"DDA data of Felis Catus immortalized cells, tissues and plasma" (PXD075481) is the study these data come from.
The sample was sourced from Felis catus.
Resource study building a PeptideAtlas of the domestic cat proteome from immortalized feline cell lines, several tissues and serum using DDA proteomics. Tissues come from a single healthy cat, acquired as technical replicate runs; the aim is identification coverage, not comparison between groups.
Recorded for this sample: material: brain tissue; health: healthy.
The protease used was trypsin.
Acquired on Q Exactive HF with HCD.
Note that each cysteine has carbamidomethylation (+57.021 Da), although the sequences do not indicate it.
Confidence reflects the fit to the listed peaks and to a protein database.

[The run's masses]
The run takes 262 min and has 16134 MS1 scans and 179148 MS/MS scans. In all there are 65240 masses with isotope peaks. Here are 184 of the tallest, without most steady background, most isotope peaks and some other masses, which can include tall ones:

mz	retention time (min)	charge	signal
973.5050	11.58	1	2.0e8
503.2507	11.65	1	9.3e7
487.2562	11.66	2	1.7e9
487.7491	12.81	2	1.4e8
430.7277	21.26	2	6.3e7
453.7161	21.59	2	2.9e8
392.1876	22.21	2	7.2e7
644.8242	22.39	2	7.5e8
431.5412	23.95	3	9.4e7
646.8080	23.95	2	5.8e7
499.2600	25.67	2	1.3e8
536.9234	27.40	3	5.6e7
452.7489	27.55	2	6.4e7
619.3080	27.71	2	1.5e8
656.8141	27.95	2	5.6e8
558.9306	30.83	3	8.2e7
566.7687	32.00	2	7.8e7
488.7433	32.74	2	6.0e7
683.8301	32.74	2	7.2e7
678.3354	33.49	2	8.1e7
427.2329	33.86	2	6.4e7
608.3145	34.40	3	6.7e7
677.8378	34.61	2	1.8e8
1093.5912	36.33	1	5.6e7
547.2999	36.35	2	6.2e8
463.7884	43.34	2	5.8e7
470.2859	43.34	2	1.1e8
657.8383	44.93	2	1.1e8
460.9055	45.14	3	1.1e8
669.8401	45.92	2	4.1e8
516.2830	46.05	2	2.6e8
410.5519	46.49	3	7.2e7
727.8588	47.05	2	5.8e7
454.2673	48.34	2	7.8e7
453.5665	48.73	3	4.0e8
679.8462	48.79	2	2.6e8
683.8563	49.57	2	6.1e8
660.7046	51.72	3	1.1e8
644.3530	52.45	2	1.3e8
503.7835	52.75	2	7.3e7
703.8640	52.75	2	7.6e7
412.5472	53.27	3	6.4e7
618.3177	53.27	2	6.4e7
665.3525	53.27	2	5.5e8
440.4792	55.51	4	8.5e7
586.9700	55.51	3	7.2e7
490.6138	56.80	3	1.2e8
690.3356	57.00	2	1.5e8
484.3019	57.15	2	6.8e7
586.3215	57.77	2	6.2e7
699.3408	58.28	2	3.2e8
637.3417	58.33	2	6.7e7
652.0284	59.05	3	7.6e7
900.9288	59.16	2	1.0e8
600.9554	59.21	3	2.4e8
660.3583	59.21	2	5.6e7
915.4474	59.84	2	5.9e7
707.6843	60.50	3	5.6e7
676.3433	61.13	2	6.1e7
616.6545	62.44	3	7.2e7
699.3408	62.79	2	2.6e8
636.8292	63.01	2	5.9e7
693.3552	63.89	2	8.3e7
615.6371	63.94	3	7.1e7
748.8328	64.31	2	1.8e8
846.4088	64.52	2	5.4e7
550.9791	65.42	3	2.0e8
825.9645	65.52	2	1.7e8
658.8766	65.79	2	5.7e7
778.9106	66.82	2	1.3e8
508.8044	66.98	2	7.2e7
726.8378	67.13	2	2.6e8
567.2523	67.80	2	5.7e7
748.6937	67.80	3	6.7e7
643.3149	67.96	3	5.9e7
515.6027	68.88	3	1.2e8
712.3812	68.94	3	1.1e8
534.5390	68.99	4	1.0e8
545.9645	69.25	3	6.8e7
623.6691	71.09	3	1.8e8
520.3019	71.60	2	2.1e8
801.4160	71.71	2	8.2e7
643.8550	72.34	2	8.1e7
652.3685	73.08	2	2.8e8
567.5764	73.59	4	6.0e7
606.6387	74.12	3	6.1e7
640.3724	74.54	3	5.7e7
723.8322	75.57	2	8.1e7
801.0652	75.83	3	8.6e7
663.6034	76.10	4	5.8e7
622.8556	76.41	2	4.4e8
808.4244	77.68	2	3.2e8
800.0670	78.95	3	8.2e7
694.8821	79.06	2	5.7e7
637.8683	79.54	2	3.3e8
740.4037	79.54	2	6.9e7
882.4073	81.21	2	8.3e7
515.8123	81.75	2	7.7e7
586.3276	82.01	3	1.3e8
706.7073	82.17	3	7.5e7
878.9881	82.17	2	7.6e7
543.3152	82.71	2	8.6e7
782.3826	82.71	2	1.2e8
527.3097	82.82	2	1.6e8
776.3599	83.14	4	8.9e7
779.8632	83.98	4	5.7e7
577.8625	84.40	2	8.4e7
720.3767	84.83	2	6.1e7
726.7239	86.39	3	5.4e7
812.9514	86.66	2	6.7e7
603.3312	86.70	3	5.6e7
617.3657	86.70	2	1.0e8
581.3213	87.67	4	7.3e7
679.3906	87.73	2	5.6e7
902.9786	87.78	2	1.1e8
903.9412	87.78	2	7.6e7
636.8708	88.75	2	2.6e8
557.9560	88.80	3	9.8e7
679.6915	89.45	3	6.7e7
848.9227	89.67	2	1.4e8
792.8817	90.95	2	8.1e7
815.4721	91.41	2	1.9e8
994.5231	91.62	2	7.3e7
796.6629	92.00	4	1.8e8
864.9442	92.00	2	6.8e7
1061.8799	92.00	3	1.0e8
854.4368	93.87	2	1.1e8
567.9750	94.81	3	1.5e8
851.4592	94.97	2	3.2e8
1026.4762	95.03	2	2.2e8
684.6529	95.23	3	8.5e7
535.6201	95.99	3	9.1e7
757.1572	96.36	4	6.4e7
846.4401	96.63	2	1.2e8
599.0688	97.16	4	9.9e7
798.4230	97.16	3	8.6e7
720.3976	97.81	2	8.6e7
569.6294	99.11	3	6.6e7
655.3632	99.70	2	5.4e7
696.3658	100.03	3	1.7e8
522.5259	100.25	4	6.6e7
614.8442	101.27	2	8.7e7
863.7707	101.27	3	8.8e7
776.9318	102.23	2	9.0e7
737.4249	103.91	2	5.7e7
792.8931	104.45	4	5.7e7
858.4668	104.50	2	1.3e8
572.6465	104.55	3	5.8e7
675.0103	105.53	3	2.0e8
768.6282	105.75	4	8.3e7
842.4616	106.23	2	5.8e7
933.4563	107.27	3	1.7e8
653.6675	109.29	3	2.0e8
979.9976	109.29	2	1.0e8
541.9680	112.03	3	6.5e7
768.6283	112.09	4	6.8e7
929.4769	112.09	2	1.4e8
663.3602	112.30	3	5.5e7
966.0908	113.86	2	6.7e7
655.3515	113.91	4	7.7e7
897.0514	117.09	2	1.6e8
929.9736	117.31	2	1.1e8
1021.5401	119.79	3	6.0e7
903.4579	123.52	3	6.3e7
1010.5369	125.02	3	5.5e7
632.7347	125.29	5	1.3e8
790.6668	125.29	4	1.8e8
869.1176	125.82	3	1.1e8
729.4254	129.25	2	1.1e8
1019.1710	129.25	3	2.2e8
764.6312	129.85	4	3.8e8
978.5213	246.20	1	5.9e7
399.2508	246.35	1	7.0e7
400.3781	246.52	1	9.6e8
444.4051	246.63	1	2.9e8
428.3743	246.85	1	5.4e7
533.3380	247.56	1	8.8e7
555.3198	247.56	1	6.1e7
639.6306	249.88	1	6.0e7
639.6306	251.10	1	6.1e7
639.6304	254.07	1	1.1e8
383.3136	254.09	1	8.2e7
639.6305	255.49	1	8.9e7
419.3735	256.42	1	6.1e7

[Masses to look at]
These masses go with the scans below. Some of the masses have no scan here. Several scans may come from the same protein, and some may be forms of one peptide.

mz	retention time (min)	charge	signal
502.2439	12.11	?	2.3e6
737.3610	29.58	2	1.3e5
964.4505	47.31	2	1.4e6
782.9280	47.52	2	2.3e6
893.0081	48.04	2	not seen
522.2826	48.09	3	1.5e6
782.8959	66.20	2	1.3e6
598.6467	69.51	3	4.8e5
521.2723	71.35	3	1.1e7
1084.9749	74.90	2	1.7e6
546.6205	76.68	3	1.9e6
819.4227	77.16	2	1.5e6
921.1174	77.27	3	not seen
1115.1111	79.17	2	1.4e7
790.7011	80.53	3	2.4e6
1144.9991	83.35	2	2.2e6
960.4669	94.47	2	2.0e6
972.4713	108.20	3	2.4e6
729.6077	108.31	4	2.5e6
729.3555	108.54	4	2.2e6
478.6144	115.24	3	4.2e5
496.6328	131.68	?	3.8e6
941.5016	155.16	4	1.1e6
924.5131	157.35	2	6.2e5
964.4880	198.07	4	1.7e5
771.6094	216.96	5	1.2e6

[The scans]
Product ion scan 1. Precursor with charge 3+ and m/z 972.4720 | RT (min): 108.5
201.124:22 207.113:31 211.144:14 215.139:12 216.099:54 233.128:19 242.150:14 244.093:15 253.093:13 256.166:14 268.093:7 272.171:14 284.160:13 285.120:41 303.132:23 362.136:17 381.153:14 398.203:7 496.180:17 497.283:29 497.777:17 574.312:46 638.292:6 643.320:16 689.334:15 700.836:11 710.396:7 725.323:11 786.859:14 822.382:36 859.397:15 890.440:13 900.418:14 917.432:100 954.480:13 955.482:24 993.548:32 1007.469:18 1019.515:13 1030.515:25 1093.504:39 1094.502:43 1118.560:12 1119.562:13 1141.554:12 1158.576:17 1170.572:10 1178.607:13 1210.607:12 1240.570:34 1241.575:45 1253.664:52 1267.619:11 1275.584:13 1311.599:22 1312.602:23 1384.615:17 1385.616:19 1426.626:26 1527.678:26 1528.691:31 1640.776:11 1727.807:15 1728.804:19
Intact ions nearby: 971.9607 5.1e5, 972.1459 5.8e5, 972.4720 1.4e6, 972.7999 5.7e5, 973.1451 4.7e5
Best candidate: DQHDTFFLRDPAEALQLPMDYVHR with an M+1 precursor
Certainty: fairly high, 90%
Lower-ranked matches: none in contention
Source protein: Phenylalanine--tRNA ligase alpha subunit (FARSA, A0ABI8ARU1)
Labelled peaks:
216.099 a2
244.093 b2
381.153 b3
496.180 b4
574.312 y4
638.292 b10++
689.334 y5
786.859 b13++
822.382 b14++
917.432 y7
1030.515 y8
1141.554 y9-NH3
1158.576 y9
1275.584 b10

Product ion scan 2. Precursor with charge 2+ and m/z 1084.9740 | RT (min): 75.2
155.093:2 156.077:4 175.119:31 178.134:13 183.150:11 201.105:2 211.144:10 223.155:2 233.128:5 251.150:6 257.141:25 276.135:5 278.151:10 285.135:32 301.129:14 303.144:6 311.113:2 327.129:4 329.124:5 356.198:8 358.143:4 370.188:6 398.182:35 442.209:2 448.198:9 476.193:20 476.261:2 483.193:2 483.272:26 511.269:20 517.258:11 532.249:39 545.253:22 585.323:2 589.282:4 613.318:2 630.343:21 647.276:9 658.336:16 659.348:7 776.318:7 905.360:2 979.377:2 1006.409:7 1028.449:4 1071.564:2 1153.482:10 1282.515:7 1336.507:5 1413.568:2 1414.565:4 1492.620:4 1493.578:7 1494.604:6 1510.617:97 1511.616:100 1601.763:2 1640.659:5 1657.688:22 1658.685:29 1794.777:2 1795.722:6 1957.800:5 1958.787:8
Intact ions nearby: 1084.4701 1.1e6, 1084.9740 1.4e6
Best candidate: IPYHFPMEFTEEDNQDR with an M+1 precursor
Certainty: high, 99%
Lower-ranked matches: none in contention
Source protein: Clusterin (CLU, A0ABI7ZKA1)
Labelled peaks:
175.119 y1
183.150 a2
211.144 b2
356.198 b3-H2O
358.143 internal PME
398.182 internal PYH
448.198 internal YHF
483.272 a4
511.269 b4
532.249 y4
545.253 internal PYHF
630.343 a5
647.276 y5
658.336 b5
776.318 y6
905.360 y7
1006.409 y8
1153.482 y9
1282.515 y10
1413.568 y11
1414.565 y11 isotope
1492.620 y12-H2O
1493.578 y12-NH3
1510.617 y12
1511.616 y12 isotope
1640.659 y13-NH3
1657.688 y13
1658.685 y13 isotope
1957.800 y15
1958.787 y15 isotope

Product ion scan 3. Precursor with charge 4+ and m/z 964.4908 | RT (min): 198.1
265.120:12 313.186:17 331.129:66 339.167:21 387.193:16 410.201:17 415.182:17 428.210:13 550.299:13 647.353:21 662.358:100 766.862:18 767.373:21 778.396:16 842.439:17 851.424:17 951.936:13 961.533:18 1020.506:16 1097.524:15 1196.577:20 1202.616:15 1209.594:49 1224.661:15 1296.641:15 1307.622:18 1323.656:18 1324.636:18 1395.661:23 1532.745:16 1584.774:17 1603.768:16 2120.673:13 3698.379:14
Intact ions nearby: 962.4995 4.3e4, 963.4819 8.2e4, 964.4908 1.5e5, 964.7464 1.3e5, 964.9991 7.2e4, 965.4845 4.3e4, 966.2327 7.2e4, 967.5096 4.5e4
Best candidate: none found

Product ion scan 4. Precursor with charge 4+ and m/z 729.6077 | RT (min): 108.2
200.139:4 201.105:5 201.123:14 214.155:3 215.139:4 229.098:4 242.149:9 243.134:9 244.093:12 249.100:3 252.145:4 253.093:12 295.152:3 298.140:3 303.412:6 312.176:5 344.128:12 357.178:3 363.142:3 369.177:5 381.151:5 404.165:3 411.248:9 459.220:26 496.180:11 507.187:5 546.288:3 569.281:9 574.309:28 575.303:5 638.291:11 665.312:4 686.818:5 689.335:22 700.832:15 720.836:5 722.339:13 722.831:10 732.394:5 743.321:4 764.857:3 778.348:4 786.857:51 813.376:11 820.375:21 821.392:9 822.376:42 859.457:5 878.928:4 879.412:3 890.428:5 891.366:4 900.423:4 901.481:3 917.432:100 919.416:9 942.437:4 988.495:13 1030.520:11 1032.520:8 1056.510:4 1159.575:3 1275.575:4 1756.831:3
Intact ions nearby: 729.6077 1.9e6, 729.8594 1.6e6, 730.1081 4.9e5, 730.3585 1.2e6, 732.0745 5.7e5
Best candidate: DQHDTFFLRDPAEALQLPMDYVHR with an M+1 precursor
Certainty: fairly high, 95%
Lower-ranked matches: none in contention
Source protein: Phenylalanine--tRNA ligase alpha subunit (FARSA, A0ABI8ARU1)
Labelled peaks:
214.155 internal LQ-CO
242.149 internal LQ
244.093 b2
253.093 internal HD
295.152 y2-NH3
298.140 internal PAE
312.176 y2
344.128 internal PMD
363.142 b3-H2O
369.177 internal PAEA
381.151 b3
411.248 y3
459.220 y7++
496.180 b4
507.187 internal PMDY
574.309 y4
638.291 b10++
686.818 b11++
689.335 y5
722.339 b12++
743.321 internal PMDYVH
778.348 b13-NH3++
786.857 b13++
813.376 b14-H2O++
820.375 y6
822.376 b14++
878.928 b15++
891.366 b7
917.432 y7
1030.520 y8
1159.575 y19++
1275.575 b10
1756.831 b15

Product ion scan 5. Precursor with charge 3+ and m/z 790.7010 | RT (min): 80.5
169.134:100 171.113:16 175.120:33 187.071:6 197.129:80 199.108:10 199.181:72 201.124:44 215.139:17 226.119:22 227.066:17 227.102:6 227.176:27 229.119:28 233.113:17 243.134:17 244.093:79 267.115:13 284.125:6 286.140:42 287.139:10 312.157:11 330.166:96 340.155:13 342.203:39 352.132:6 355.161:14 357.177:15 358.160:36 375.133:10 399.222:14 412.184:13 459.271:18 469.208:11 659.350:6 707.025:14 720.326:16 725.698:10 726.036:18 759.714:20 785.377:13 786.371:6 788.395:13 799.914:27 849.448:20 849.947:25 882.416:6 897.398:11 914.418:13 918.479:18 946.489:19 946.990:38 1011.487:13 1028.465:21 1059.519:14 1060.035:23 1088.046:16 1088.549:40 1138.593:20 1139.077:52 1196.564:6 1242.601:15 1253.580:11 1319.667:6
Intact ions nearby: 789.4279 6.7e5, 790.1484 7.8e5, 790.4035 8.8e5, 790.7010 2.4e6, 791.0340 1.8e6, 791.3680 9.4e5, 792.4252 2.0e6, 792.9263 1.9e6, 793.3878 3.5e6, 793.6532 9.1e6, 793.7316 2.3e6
Best candidate: DQLGKNEEGGPQEGILEDMPVD
Certainty: fairly high, 90%
Lower-ranked matches: none in contention
Source protein: Alpha-synuclein (SNCA, A0ABI7Y1E3)
Labelled peaks:
227.066 b2-NH3
233.113 y2
244.093 b2
312.157 y3-H2O
330.166 y3
355.161 internal PQE
357.177 b3
358.160 internal LED
412.184 internal GPQE
720.326 b14++
785.377 b7
897.398 b8-NH3
914.418 b8
1028.465 b10
1253.580 b12

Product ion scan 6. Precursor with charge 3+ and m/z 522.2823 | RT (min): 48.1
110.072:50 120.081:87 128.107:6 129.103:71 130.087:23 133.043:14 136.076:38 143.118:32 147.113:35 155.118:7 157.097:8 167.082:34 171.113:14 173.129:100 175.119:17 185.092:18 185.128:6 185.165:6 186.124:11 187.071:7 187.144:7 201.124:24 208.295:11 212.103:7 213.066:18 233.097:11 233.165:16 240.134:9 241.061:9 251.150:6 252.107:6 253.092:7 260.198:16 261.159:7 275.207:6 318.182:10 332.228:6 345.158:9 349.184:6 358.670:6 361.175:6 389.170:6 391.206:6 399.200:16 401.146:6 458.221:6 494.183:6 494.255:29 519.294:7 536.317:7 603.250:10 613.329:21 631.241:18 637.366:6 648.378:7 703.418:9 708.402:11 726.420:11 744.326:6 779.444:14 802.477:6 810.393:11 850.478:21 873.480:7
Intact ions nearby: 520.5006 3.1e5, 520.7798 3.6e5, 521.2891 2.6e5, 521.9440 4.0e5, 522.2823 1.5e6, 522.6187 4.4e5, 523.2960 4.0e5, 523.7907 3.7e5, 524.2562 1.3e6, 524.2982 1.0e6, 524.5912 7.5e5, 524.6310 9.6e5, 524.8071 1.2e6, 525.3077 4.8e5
Best candidate: TVEGAGSIAAATGFGKK
Certainty: high, 99%
Lower-ranked matches: none in contention
Source protein: Alpha-synuclein (SNCA, A0ABI7Y1E3)
Labelled peaks:
120.081 Imm-F
129.103 y1-H2O
130.087 y1-NH3
147.113 y1
173.129 a2
201.124 b2
275.207 y2
332.228 y3
458.221 b5
519.294 y5-NH3
536.317 y5
637.366 y6
708.402 y7
779.444 y8
850.478 y9
Apparently also in the isolation window: GLFITIHDK, 2+, precursor 522.30. Ions: b2 171.113, b3 318.182, y3 399.200, y5 613.329, y7 873.480

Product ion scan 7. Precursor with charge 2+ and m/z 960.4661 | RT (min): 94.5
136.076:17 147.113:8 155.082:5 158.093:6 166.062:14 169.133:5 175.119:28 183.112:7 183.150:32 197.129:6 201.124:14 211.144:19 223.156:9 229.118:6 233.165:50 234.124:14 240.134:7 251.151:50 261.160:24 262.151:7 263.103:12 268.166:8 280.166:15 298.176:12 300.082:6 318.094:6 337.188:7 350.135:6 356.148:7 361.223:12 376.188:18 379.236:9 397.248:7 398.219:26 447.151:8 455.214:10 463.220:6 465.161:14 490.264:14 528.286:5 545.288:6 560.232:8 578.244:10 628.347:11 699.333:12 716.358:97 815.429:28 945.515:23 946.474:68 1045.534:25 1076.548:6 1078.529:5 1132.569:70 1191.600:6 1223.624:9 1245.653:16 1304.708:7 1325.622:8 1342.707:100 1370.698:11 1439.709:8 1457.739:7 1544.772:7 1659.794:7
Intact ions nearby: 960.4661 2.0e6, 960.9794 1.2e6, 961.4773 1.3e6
Best candidate: LFDSDPISVMVPEEVSR
Certainty: high, 99%
Lower-ranked matches: none in contention
Source protein: Clusterin (CLU, A0ABI7ZKA1)
Labelled peaks:
158.093 y1-NH3
169.133 internal VP-CO
175.119 y1
183.112 internal IS-H2O
183.150 internal PI-CO
197.129 internal VP
201.124 internal IS
211.144 internal PI
229.118 internal EV
233.165 a2
261.160 b2
262.151 y2
263.103 internal FD
280.166 internal PIS-H2O
298.176 internal PIS
300.082 internal DSD-H2O
318.094 internal DSD
350.135 internal FDS
356.148 internal PEE
361.223 y3
376.188 b3
397.248 internal PISV
455.214 internal VPEE
463.220 b4
465.161 internal FDSD
490.264 y4
528.286 internal PISVM
560.232 b5-H2O
578.244 b5
699.333 y6-NH3
716.358 y6
815.429 y7
946.474 y8
1045.534 y9
1132.569 y10
1245.653 y11
1342.707 y12
1457.739 y13
1544.772 y14
1659.794 y15

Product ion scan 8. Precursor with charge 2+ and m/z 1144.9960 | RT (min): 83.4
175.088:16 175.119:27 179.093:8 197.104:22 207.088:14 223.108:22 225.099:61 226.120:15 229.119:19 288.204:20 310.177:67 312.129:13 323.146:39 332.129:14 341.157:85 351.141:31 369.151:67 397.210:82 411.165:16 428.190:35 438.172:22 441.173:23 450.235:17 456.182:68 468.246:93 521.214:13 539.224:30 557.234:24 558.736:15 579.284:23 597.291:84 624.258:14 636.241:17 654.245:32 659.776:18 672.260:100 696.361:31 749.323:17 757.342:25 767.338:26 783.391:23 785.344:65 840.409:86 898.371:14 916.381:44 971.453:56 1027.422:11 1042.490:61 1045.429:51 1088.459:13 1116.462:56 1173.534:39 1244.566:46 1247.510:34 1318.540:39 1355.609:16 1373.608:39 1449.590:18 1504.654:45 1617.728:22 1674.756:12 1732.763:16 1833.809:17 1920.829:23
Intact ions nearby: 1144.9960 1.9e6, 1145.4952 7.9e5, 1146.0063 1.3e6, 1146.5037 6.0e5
Best candidate: GSSHSTDLMEAMAMGSVEASYK
Certainty: high, 99%
Lower-ranked matches: none in contention
Source protein: Pyruvate kinase PKM (PKM, P11979)
Labelled peaks:
197.104 internal SH-CO
207.088 internal SH-H2O
225.099 internal SH
229.119 internal DL
310.177 y2
312.129 internal SSH
332.129 internal MEA
341.157 a4
351.141 b4-H2O
369.151 b4
397.210 y3
428.190 a5
438.172 b5-H2O
441.173 internal HSTD
450.235 y4-H2O
456.182 b5
468.246 y4
539.224 b6-H2O
557.234 b6
558.736 b11++
579.284 y5-H2O
597.291 y5
624.258 b12++
654.245 b7-H2O
659.776 b13++
672.260 b7
696.361 y6
767.338 b8-H2O
783.391 y7
785.344 b8
840.409 y8
898.371 b9-H2O
916.381 b9
971.453 y9
1027.422 b10-H2O
1042.490 y10
1045.429 b10
1116.462 b11
1173.534 y11
1244.566 y12
1247.510 b12
1318.540 b13
1355.609 y13-H2O
1373.608 y13
1449.590 b14
1504.654 y14
1617.728 y15
1732.763 y16
1833.809 y17
1920.829 y18

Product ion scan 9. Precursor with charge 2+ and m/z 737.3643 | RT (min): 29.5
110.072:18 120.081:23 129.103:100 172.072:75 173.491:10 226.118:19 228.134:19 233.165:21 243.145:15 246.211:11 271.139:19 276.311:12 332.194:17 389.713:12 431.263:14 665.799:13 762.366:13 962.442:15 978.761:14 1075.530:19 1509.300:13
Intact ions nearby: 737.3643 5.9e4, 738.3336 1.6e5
Best candidate: GNVQLEASEDVGQK
Certainty: high, 99%
Lower-ranked matches: none in contention
Source protein: Kinase (ITPKA, A0ABI7XZU6)
Labelled peaks:
129.103 y1-H2O
172.072 b2
243.145 a3
271.139 b3
332.194 y3
431.263 y4
762.366 y7
962.442 y9
1075.530 y10

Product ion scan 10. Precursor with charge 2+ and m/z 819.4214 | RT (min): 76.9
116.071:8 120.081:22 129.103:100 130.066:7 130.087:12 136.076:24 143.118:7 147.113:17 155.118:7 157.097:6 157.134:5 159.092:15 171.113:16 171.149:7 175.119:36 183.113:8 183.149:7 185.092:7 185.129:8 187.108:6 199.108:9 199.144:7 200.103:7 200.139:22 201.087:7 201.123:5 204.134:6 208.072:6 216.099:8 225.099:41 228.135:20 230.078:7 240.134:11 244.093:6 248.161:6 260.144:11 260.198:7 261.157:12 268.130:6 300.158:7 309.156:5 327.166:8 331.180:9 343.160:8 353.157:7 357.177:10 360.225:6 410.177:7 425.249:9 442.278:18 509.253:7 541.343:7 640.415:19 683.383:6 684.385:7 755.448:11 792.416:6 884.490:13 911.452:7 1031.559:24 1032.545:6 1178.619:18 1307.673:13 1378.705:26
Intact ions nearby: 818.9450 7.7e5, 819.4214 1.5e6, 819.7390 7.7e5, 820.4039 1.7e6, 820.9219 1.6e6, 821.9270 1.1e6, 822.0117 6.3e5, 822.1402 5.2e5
Best candidate: MKAEFFEDVVPAVR
Certainty: high, 99%
Lower-ranked matches: none in contention
Source protein: Enolase-phosphatase E1 (OTUD1, A0ABI7Z127)
Labelled peaks:
120.081 Imm-F
175.119 y1
260.144 b2
331.180 b3
425.249 y4-NH3
442.278 y4
541.343 y5
640.415 y6
755.448 y7
884.490 y8
1031.559 y9
1178.619 y10
1307.673 y11
1378.705 y12

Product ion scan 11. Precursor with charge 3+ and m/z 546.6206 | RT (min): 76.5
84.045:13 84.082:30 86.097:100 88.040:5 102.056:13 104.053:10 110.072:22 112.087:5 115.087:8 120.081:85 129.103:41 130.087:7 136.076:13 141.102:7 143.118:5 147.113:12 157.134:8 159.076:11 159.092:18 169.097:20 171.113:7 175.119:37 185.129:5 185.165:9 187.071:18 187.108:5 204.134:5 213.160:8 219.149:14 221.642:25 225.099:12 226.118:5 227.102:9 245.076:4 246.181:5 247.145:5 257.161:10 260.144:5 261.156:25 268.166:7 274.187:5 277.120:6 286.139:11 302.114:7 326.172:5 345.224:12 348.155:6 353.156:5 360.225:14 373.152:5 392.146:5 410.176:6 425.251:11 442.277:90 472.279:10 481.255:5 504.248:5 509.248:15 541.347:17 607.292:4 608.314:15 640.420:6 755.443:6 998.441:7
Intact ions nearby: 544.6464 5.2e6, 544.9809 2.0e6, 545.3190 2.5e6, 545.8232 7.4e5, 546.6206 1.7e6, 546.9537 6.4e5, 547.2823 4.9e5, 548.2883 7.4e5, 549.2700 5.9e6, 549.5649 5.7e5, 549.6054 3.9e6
The same neutral mass as scan 10, in a different charge state and at about the same time. The peaks in common include scan 10's b2, y1, y4, y5, y6 and y7.
Best candidate: MKAEFFEDVVPAVR
Certainty: high, 99%
Lower-ranked matches: none in contention
Source protein: Enolase-phosphatase E1 (OTUD1, A0ABI7Z127)
Labelled peaks:
84.045 Imm-E-H2O
84.082 Imm-K-NH3
88.040 Imm-D
102.056 Imm-E
104.053 Imm-M
112.087 Imm-R-NH3
120.081 Imm-F
175.119 y1
221.642 y4++
257.161 y2-NH3
260.144 b2
268.166 internal VPA
274.187 y2
345.224 y3
348.155 internal AEF
392.146 internal FED
425.251 y4-NH3
442.277 y4
541.347 y5
607.292 b5
640.420 y6
755.443 y7
998.441 b8

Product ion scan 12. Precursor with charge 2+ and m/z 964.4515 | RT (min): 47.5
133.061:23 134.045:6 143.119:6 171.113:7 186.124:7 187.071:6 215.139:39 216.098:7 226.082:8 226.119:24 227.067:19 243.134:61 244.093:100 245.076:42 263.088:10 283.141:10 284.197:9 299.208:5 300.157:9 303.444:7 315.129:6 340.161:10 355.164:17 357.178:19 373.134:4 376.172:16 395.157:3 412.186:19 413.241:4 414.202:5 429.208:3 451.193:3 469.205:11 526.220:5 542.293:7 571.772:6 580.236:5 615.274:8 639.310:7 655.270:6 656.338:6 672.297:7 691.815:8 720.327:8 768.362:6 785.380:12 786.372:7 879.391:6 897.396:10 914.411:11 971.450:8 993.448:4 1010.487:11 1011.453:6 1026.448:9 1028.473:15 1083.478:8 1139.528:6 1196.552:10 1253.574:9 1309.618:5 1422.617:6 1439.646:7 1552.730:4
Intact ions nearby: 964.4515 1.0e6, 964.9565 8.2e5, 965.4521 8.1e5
Against scan 5, this peptide measures about 442.19 Da lighter. The peaks in common include scan 5's b2, b3, b7, b10, b12 and b14++.
Best candidate: DQLGKNEEGGPQEGILED
Certainty: high, 99%
Lower-ranked matches: none in contention
Source protein: Alpha-synuclein (SNCA, A0ABI7Y1E3)
Labelled peaks:
134.045 y1
143.119 internal LG-CO
171.113 internal LG
186.124 internal GK
187.071 internal EG
215.139 internal LE-CO
216.098 a2
226.082 b2-H2O
226.119 internal PQ
227.067 b2-NH3
243.134 internal LE
244.093 b2
245.076 y2-H2O
263.088 y2
283.141 internal GPQ
284.197 internal GIL
299.208 internal LGK
300.157 internal EGI
315.129 internal QEG
340.161 internal GGPQ
355.164 internal PQE
357.178 b3
373.134 internal NEE
376.172 y3
412.186 internal GPQE
413.241 internal EGIL
414.202 b4
429.208 internal GKNE
542.293 b5
639.310 b6-NH3
656.338 b6
691.815 b13++
720.327 b14++
768.362 b7-NH3
785.380 b7
786.372 y15++
897.396 b8-NH3
971.450 b9
1028.473 b10
1253.574 b12
1422.617 b14-NH3
1439.646 b14
1552.730 b15

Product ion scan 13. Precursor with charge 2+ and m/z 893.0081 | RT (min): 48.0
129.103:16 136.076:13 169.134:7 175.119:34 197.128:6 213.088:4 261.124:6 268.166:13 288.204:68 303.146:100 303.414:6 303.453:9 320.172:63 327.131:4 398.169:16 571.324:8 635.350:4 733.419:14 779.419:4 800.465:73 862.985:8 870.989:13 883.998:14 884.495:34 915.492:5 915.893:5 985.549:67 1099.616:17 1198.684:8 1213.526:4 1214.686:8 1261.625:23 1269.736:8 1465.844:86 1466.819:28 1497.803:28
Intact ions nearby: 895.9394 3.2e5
Best candidate: YRPVAVALDTKGPEIR
Certainty: high, 99%
Lower-ranked matches: none in contention
Source protein: Pyruvate kinase PKM (PKM, P11979)
Labelled peaks:
136.076 Imm-Y
169.134 internal PV-CO
175.119 y1
197.128 internal PV
268.166 internal PVA
288.204 y2
303.146 b2-NH3
320.172 b2
571.324 y5
733.419 y14++
800.465 y7
883.998 prec-H2O++
884.495 prec-NH3++
915.492 y8
985.549 b9
1099.616 y10
1198.684 y11
1214.686 b11
1465.844 y14
1497.803 b14

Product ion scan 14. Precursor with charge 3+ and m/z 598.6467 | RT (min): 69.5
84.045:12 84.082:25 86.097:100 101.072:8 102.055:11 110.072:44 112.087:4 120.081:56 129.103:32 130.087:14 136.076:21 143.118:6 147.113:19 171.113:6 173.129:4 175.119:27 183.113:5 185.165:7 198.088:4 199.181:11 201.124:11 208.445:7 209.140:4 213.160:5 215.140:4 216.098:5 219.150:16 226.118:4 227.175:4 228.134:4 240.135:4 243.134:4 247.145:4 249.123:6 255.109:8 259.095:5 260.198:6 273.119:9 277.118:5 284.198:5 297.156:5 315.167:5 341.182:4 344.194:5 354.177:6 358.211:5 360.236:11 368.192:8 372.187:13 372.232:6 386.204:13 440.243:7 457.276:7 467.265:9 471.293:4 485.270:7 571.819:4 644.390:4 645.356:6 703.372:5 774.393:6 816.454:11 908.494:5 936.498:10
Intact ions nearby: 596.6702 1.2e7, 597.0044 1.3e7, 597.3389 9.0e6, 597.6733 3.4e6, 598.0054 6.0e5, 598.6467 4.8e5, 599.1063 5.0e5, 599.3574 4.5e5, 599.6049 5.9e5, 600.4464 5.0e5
Best candidate: VFEEFVQGDAEVLRR
Certainty: fairly high, 90%
Lower-ranked matches: none in contention
Source protein: Kinase (ITPKA, A0ABI7XZU6)
Labelled peaks:
84.045 Imm-E-H2O
86.097 Imm-L/I
101.072 Imm-Q
102.055 Imm-E
112.087 Imm-R-NH3
120.081 Imm-F
175.119 y1
219.150 a2
247.145 b2
372.232 y6++
571.819 y10++
645.356 y11++
774.393 y13++

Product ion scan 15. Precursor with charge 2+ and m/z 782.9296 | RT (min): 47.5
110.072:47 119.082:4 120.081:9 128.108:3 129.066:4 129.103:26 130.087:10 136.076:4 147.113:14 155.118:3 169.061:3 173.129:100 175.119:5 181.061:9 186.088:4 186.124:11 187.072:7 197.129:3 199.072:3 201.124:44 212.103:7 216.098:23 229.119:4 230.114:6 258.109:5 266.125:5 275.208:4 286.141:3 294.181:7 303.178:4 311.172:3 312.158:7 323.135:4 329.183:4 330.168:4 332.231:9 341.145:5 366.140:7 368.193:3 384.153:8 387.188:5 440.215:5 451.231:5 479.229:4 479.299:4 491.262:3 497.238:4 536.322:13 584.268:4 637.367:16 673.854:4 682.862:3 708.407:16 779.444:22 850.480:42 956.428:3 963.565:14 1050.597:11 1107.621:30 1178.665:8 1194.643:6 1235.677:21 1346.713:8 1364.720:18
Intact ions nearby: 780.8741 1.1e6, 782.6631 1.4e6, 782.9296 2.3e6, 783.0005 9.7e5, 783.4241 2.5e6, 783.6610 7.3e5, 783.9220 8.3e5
Same neutral mass as scan 6, in a different charge state. Recurring here: that scan's y1, y2, y3, y5, y6, y7, y8 and y9.
Best candidate: TVEGAGSIAAATGFGKK
Certainty: high, 99%
Lower-ranked matches: none in contention
Source protein: Alpha-synuclein (SNCA, A0ABI7Y1E3)
Labelled peaks:
120.081 Imm-F
129.066 internal GA
129.103 y1-H2O
130.087 y1-NH3
147.113 y1
169.061 internal EG-H2O
173.129 a2
186.088 internal GAG
186.124 internal GK
187.072 internal EG
201.124 b2
212.103 internal ATG-H2O
216.098 internal AGS
229.119 internal VE
230.114 internal ATG
258.109 internal EGA
275.208 y2
286.141 internal VEG
312.158 b3-H2O
329.183 internal AGSI
330.168 b3
332.231 y3
387.188 b4
440.215 b5-H2O
479.299 y4
497.238 b6-H2O
536.322 y5
584.268 b7-H2O
637.367 y6
673.854 y15-H2O++
682.862 y15++
708.407 y7
779.444 y8
850.480 y9
963.565 y10
1050.597 y11
1107.621 y12
1178.665 y13
1235.677 y14
1346.713 y15-H2O
1364.720 y15

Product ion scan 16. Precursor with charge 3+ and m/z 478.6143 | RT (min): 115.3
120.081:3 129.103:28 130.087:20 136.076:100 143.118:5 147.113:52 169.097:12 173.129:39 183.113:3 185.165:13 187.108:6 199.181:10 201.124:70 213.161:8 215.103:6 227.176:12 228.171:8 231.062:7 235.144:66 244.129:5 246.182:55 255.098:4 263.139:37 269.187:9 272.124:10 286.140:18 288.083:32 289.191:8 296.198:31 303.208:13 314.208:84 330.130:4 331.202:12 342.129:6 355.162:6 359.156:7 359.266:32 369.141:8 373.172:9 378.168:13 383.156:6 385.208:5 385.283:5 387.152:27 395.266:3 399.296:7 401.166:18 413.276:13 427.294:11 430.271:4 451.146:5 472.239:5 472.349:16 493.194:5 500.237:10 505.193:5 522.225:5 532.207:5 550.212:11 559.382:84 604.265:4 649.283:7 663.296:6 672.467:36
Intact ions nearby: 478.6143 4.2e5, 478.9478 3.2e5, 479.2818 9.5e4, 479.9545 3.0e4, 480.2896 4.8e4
Best candidate: VYVDDGLISLLVK
Certainty: high, 99%
Lower-ranked matches: none in contention
Source protein: Pyruvate kinase PKM (PKM, P11979)
Labelled peaks:
129.103 y1-H2O
130.087 y1-NH3
136.076 Imm-Y
147.113 y1
173.129 internal IS-CO
183.113 internal IS-H2O
185.165 internal LV-CO
187.108 internal VD-CO
199.181 internal LI-CO
201.124 internal IS
213.161 internal LV
215.103 internal VD
227.176 internal LI
228.171 y2-H2O
231.062 internal DD
235.144 a2
246.182 y2
263.139 b2
286.140 internal DGL
288.083 internal DDG
296.198 internal LIS-H2O
314.208 internal LIS
330.130 internal VDD
359.266 y3
378.168 internal YVD
387.152 internal VDDG
401.166 internal DDGL
413.276 y8-NH3++
427.294 internal LISL
472.349 y4
493.194 internal YVDD
559.382 y5
649.283 b6
672.467 y6

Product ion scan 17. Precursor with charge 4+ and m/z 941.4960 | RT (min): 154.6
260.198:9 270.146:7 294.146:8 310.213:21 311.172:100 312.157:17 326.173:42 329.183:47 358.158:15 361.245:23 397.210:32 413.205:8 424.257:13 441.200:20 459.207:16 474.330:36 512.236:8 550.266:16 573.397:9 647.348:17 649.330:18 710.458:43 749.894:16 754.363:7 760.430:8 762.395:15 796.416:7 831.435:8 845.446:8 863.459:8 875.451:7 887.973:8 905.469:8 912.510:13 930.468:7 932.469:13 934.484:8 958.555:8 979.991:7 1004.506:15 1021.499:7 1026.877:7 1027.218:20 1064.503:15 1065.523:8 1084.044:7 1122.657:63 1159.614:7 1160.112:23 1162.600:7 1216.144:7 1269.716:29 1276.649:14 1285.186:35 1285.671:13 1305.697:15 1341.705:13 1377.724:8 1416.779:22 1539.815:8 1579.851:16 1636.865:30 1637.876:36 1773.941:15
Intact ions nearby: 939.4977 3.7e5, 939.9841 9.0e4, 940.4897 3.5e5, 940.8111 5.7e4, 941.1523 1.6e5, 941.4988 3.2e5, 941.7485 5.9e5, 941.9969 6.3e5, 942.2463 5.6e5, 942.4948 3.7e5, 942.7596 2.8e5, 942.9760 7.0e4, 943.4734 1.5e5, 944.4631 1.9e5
Best candidate: NLTIEDPVEALHLGTLMAAHGYFFPISDHVLTLK
Certainty: fairly high, 90%
Lower-ranked matches: none in contention
Source protein: Regulator of G protein signaling 7 (RGS7, A0ABI7WNJ2)
Labelled peaks:
260.198 y2
311.172 b3-H2O
312.157 b3-NH3
326.173 internal PVE
329.183 b3
361.245 y3
397.210 internal PVEA
413.205 internal PISD
424.257 b4-H2O
441.200 internal EDPV
459.207 internal TIED
474.330 y4
550.266 internal PISDH
573.397 y5
647.348 internal PVEALH
649.330 internal PISDHV
710.458 y6
912.510 y8
1065.523 b10-NH3
1084.044 b21-NH3++
1122.657 y10
1159.614 y21++
1216.144 y22++
1269.716 y11
1416.779 y12
1579.851 y13
1636.865 y14
1637.876 y14 isotope
1773.941 y15

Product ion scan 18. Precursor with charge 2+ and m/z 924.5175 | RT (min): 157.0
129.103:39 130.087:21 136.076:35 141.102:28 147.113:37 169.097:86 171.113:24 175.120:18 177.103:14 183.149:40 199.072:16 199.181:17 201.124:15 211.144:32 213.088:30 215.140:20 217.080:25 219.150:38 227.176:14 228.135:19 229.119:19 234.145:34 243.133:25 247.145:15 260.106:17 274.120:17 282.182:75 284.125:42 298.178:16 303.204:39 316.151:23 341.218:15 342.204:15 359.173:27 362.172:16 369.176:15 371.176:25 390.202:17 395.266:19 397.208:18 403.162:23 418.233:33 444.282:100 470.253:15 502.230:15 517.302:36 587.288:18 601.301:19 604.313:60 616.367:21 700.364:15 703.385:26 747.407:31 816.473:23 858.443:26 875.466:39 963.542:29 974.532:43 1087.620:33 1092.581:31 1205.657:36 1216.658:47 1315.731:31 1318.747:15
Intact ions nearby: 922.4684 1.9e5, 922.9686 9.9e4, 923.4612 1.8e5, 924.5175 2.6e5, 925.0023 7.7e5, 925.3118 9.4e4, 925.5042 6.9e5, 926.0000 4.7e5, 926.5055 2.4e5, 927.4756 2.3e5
Best candidate: VFDPALLEFLVCPLSK
Certainty: high, 99%
Lower-ranked matches: none in contention
Source protein: Protein preY, mitochondrial (PYURF, A0ABI7ZAL7)
Labelled peaks:
129.103 y1-H2O
130.087 y1-NH3
147.113 y1
219.150 a2
234.145 y2
247.145 b2
282.182 internal PAL
284.125 internal DPA
298.178 internal PLS
362.172 b3
371.176 internal CPL
390.202 internal LEF
395.266 internal PALL
397.208 internal DPAL
444.282 y4
587.288 y5-NH3
604.313 y5
703.385 y6
816.473 y7
963.542 y8
1092.581 y9
1205.657 y10
1318.747 y11
Apparently also in the isolation window: LGFSEVELVQMVVDGVK, 2+, precursor 925.00. Ions: b2 171.113, y3 303.204, y4 418.233, y5 517.302, y6 616.367, y7 747.407, y8 875.466, y9 974.532, y10 1087.620, y11 1216.658, y12 1315.731

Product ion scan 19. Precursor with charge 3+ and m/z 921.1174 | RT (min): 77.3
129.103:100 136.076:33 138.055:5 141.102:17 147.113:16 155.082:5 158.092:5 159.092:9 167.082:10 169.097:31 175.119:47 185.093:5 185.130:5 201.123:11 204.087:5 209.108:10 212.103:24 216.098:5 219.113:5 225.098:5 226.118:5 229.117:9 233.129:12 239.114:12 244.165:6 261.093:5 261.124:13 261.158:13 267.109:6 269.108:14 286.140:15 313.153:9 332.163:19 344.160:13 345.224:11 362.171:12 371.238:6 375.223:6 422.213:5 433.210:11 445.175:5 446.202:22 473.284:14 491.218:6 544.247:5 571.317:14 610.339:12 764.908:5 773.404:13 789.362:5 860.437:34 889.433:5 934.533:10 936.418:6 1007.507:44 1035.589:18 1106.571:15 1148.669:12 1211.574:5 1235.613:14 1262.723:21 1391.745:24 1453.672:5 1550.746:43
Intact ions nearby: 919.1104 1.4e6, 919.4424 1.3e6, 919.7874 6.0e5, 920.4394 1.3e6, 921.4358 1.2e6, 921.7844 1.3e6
Best candidate: FKPAYNPYTEPSMEVFSYHQGLR
Certainty: high, 98%
Lower-ranked matches: none in contention
Source protein: Phenylalanine--tRNA ligase alpha subunit (FARSA, A0ABI8ARU1)
Labelled peaks:
136.076 Imm-Y
158.092 y1-NH3
175.119 y1
332.163 internal PAY
344.160 internal PYT-H2O
345.224 y3
362.171 internal PYT
422.213 y7-NH3++
445.175 internal EPSM
446.202 internal PAYN
473.284 y4
544.247 internal PSMEV
610.339 y5
773.404 y6
860.437 y7
1007.507 y8
1106.571 y9
1211.574 b10
1235.613 y10
1453.672 y12
1550.746 y13

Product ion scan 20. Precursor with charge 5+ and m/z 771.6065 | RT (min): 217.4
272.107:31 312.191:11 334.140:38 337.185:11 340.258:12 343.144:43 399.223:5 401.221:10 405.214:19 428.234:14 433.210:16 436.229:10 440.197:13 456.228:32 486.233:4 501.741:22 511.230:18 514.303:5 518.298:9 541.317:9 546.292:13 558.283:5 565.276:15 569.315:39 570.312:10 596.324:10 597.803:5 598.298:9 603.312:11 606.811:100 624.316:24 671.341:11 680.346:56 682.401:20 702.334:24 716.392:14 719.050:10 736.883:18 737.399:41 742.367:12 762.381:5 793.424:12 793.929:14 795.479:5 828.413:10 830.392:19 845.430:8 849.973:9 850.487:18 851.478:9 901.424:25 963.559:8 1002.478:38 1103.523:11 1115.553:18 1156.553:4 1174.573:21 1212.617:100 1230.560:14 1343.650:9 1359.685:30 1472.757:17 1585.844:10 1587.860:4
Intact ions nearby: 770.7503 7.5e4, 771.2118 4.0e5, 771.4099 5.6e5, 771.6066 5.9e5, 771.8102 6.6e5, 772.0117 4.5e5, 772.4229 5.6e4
Best candidate: EPGSPRPRTLFVGGLPASGFSPRPPVAVSGFSGCVRR with an M+2 precursor
Certainty: very low, 30%
Lower-ranked matches: none in contention
Labelled peaks:
546.292 b10++
598.298 y11++
624.316 b6

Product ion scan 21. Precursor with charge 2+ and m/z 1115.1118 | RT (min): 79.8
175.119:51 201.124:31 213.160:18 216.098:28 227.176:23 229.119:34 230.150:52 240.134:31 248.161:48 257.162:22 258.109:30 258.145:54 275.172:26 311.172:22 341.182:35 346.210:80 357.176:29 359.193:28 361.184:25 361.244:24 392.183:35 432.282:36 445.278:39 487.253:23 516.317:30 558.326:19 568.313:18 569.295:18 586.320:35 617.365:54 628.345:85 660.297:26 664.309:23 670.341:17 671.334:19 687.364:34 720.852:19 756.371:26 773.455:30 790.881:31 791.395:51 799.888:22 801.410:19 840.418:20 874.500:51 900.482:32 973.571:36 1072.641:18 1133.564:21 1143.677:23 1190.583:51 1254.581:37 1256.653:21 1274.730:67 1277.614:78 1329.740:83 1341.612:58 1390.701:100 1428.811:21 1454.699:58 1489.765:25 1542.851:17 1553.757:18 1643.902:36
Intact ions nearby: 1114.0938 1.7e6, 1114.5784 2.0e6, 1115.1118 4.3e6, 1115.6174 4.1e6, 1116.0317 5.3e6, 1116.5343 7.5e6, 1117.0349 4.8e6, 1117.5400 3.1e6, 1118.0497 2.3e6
Best candidate: TKEQVTNVGEAVVTGVTAVAQK
Certainty: high, 99%
Lower-ranked matches: none in contention
Source protein: Alpha-synuclein (SNCA, A0ABI7Y1E3)
Labelled peaks:
201.124 internal VT
216.098 internal TN
230.150 b2
257.162 y2-H2O
258.109 internal EQ
258.145 y2-NH3
275.172 y2
341.182 b3-H2O
346.210 y3
357.176 internal EQV
359.193 b3
445.278 y4
487.253 b4
516.317 y5
558.326 a5
568.313 b5-H2O
569.295 b5-NH3
586.320 b5
617.365 y6
628.345 y13-NH3++
670.341 b6-NH3
687.364 b6
773.455 y8
801.410 b7
874.500 y9
900.482 b8
973.571 y10
1072.641 y11
1143.677 y12
1256.653 b12
1329.740 y14
1428.811 y15
1542.851 y16
1643.902 y17
Apparently also in the isolation window: DLYANTVLSGGTTM(+15.99)YPGIADR, 2+, precursor 1116.03. Ions: y1 175.119, b2 229.119, y3 361.184, b3 392.183, y12 1254.581, y13 1341.612, y14 1454.699, y15 1553.757

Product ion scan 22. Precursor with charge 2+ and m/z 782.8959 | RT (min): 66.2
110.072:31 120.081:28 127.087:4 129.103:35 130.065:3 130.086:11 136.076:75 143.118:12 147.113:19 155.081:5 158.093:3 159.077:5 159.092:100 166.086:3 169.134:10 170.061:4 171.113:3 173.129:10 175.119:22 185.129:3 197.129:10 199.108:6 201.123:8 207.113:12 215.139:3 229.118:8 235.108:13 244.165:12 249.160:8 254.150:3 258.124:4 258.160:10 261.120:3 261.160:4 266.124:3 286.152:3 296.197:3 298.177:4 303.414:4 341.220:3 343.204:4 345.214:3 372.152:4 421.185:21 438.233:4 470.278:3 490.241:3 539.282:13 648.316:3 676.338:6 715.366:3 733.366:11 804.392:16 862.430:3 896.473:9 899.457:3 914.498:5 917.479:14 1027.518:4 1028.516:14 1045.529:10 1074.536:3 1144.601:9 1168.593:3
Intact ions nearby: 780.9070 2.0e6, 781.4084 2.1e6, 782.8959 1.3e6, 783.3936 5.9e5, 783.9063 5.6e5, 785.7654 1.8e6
Best candidate: YAWVQLAGHTGSFK
Certainty: high, 99%
Lower-ranked matches: none in contention
Source protein: Kinase (ITPKA, A0ABI7XZU6)
Labelled peaks:
110.072 Imm-H
120.081 Imm-F
129.103 y1-H2O
130.086 y1-NH3
136.076 Imm-Y
147.113 y1
159.077 internal TG
159.092 Imm-W
185.129 internal LA
207.113 a2
235.108 b2
258.124 internal AW
258.160 internal WV-CO
266.124 internal AGH
286.152 internal WV
341.220 internal VQL
421.185 b3
438.233 y4
539.282 y5
648.316 b5
676.338 y6
715.366 y7-H2O
733.366 y7
804.392 y8
899.457 y9-H2O
917.479 y9
1027.518 y10-H2O
1028.516 y10-NH3
1045.529 y10
1144.601 y11

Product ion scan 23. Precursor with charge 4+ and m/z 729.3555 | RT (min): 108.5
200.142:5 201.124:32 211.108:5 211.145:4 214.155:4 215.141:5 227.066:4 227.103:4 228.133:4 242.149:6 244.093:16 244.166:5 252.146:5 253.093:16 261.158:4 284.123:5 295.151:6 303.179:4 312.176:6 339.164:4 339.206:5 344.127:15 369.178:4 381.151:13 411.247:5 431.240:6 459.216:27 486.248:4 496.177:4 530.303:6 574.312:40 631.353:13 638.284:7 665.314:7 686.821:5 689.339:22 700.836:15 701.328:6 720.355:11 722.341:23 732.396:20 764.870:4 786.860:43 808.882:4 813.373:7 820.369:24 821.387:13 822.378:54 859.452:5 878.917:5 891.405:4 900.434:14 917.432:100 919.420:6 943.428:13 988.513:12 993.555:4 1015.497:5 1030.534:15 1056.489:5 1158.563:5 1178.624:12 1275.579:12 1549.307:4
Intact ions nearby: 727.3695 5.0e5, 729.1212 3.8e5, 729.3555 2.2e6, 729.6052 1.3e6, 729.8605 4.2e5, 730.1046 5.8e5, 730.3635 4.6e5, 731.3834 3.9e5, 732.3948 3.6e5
Best candidate: DQHDTFFLRDPAEALQLPMDYVHR
Certainty: high, 99%
Lower-ranked matches: none in contention
Source protein: Phenylalanine--tRNA ligase alpha subunit (FARSA, A0ABI8ARU1)
Labelled peaks:
211.145 internal LP
214.155 internal LQ-CO
227.066 b2-NH3
242.149 internal LQ
244.093 b2
253.093 internal HD
261.158 internal FL
284.123 internal DPA
295.151 y2-NH3
312.176 y2
339.206 internal QLP
344.127 internal PMD
369.178 internal PAEA
381.151 b3
411.247 y3
459.216 y7++
496.177 b4
574.312 y4
638.284 b10++
686.821 b11++
689.339 y5
722.341 b12++
786.860 b13++
813.373 b14-H2O++
820.369 y6
822.378 b14++
878.917 b15++
917.432 y7
1030.534 y8
1158.563 y9
1275.579 b10

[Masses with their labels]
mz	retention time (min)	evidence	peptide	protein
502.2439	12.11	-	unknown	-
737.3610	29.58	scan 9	GNVQLEASEDVGQK	ITPKA
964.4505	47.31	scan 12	DQLGKNEEGGPQEGILED	SNCA
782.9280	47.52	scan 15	TVEGAGSIAAATGFGKK	SNCA
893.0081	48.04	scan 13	YRPVAVALDTKGPEIR	PKM
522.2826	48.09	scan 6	TVEGAGSIAAATGFGKK	SNCA
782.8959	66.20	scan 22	YAWVQLAGHTGSFK	ITPKA
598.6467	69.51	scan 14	VFEEFVQGDAEVLRR	ITPKA
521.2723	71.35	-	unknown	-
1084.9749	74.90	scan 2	IPYHFPMEFTEEDNQDR with an M+1 precursor	CLU
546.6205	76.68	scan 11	MKAEFFEDVVPAVR	OTUD1
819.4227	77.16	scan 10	MKAEFFEDVVPAVR	OTUD1
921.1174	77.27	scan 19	FKPAYNPYTEPSMEVFSYHQGLR	FARSA
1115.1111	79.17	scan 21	TKEQVTNVGEAVVTGVTAVAQK	SNCA
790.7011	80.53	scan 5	DQLGKNEEGGPQEGILEDMPVD	SNCA
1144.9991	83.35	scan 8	GSSHSTDLMEAMAMGSVEASYK	PKM
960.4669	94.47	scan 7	LFDSDPISVMVPEEVSR	CLU
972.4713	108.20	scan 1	DQHDTFFLRDPAEALQLPMDYVHR with an M+1 precursor	FARSA
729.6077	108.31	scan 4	DQHDTFFLRDPAEALQLPMDYVHR with an M+1 precursor	FARSA
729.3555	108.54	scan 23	DQHDTFFLRDPAEALQLPMDYVHR	FARSA
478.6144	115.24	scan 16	VYVDDGLISLLVK	PKM
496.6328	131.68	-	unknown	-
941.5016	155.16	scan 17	NLTIEDPVEALHLGTLMAAHGYFFPISDHVLTLK	RGS7
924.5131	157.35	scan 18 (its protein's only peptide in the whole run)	VFDPALLEFLVCPLSK	PYURF (rests on one peptide)
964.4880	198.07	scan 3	unknown	-
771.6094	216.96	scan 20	EPGSPRPRTLFVGGLPASGFSPRPPVAVSGFSGCVRR with an M+2 precursor (only a guess)	-

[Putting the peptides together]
- Scans 1, 4, 19 and 23: 2 peptides of Phenylalanine--tRNA ligase alpha subunit (FARSA, A0ABI8ARU1). These scans cover residues 272-295 and 404-426 of its 507 residues.
- Scans 2 and 7: 2 peptides of Clusterin (CLU, A0ABI7ZKA1). These scans cover residues 275-291 and 418-434 of its 458 residues.
- Scans 5, 6, 12, 15 and 21: 4 peptides of Alpha-synuclein (SNCA, A0ABI7Y1E3). These scans cover residues 59-119 of its 169 residues.
- Scans 8, 13 and 16: 3 peptides of Pyruvate kinase PKM (PKM, P11979). These scans cover residues 105-120, 174-186 and 401-422 of its 531 residues.
- Scans 9, 14 and 22: 3 peptides of Kinase (ITPKA, A0ABI7XZU6). These scans cover residues 151-164, 186-199 and 358-372 of its 461 residues.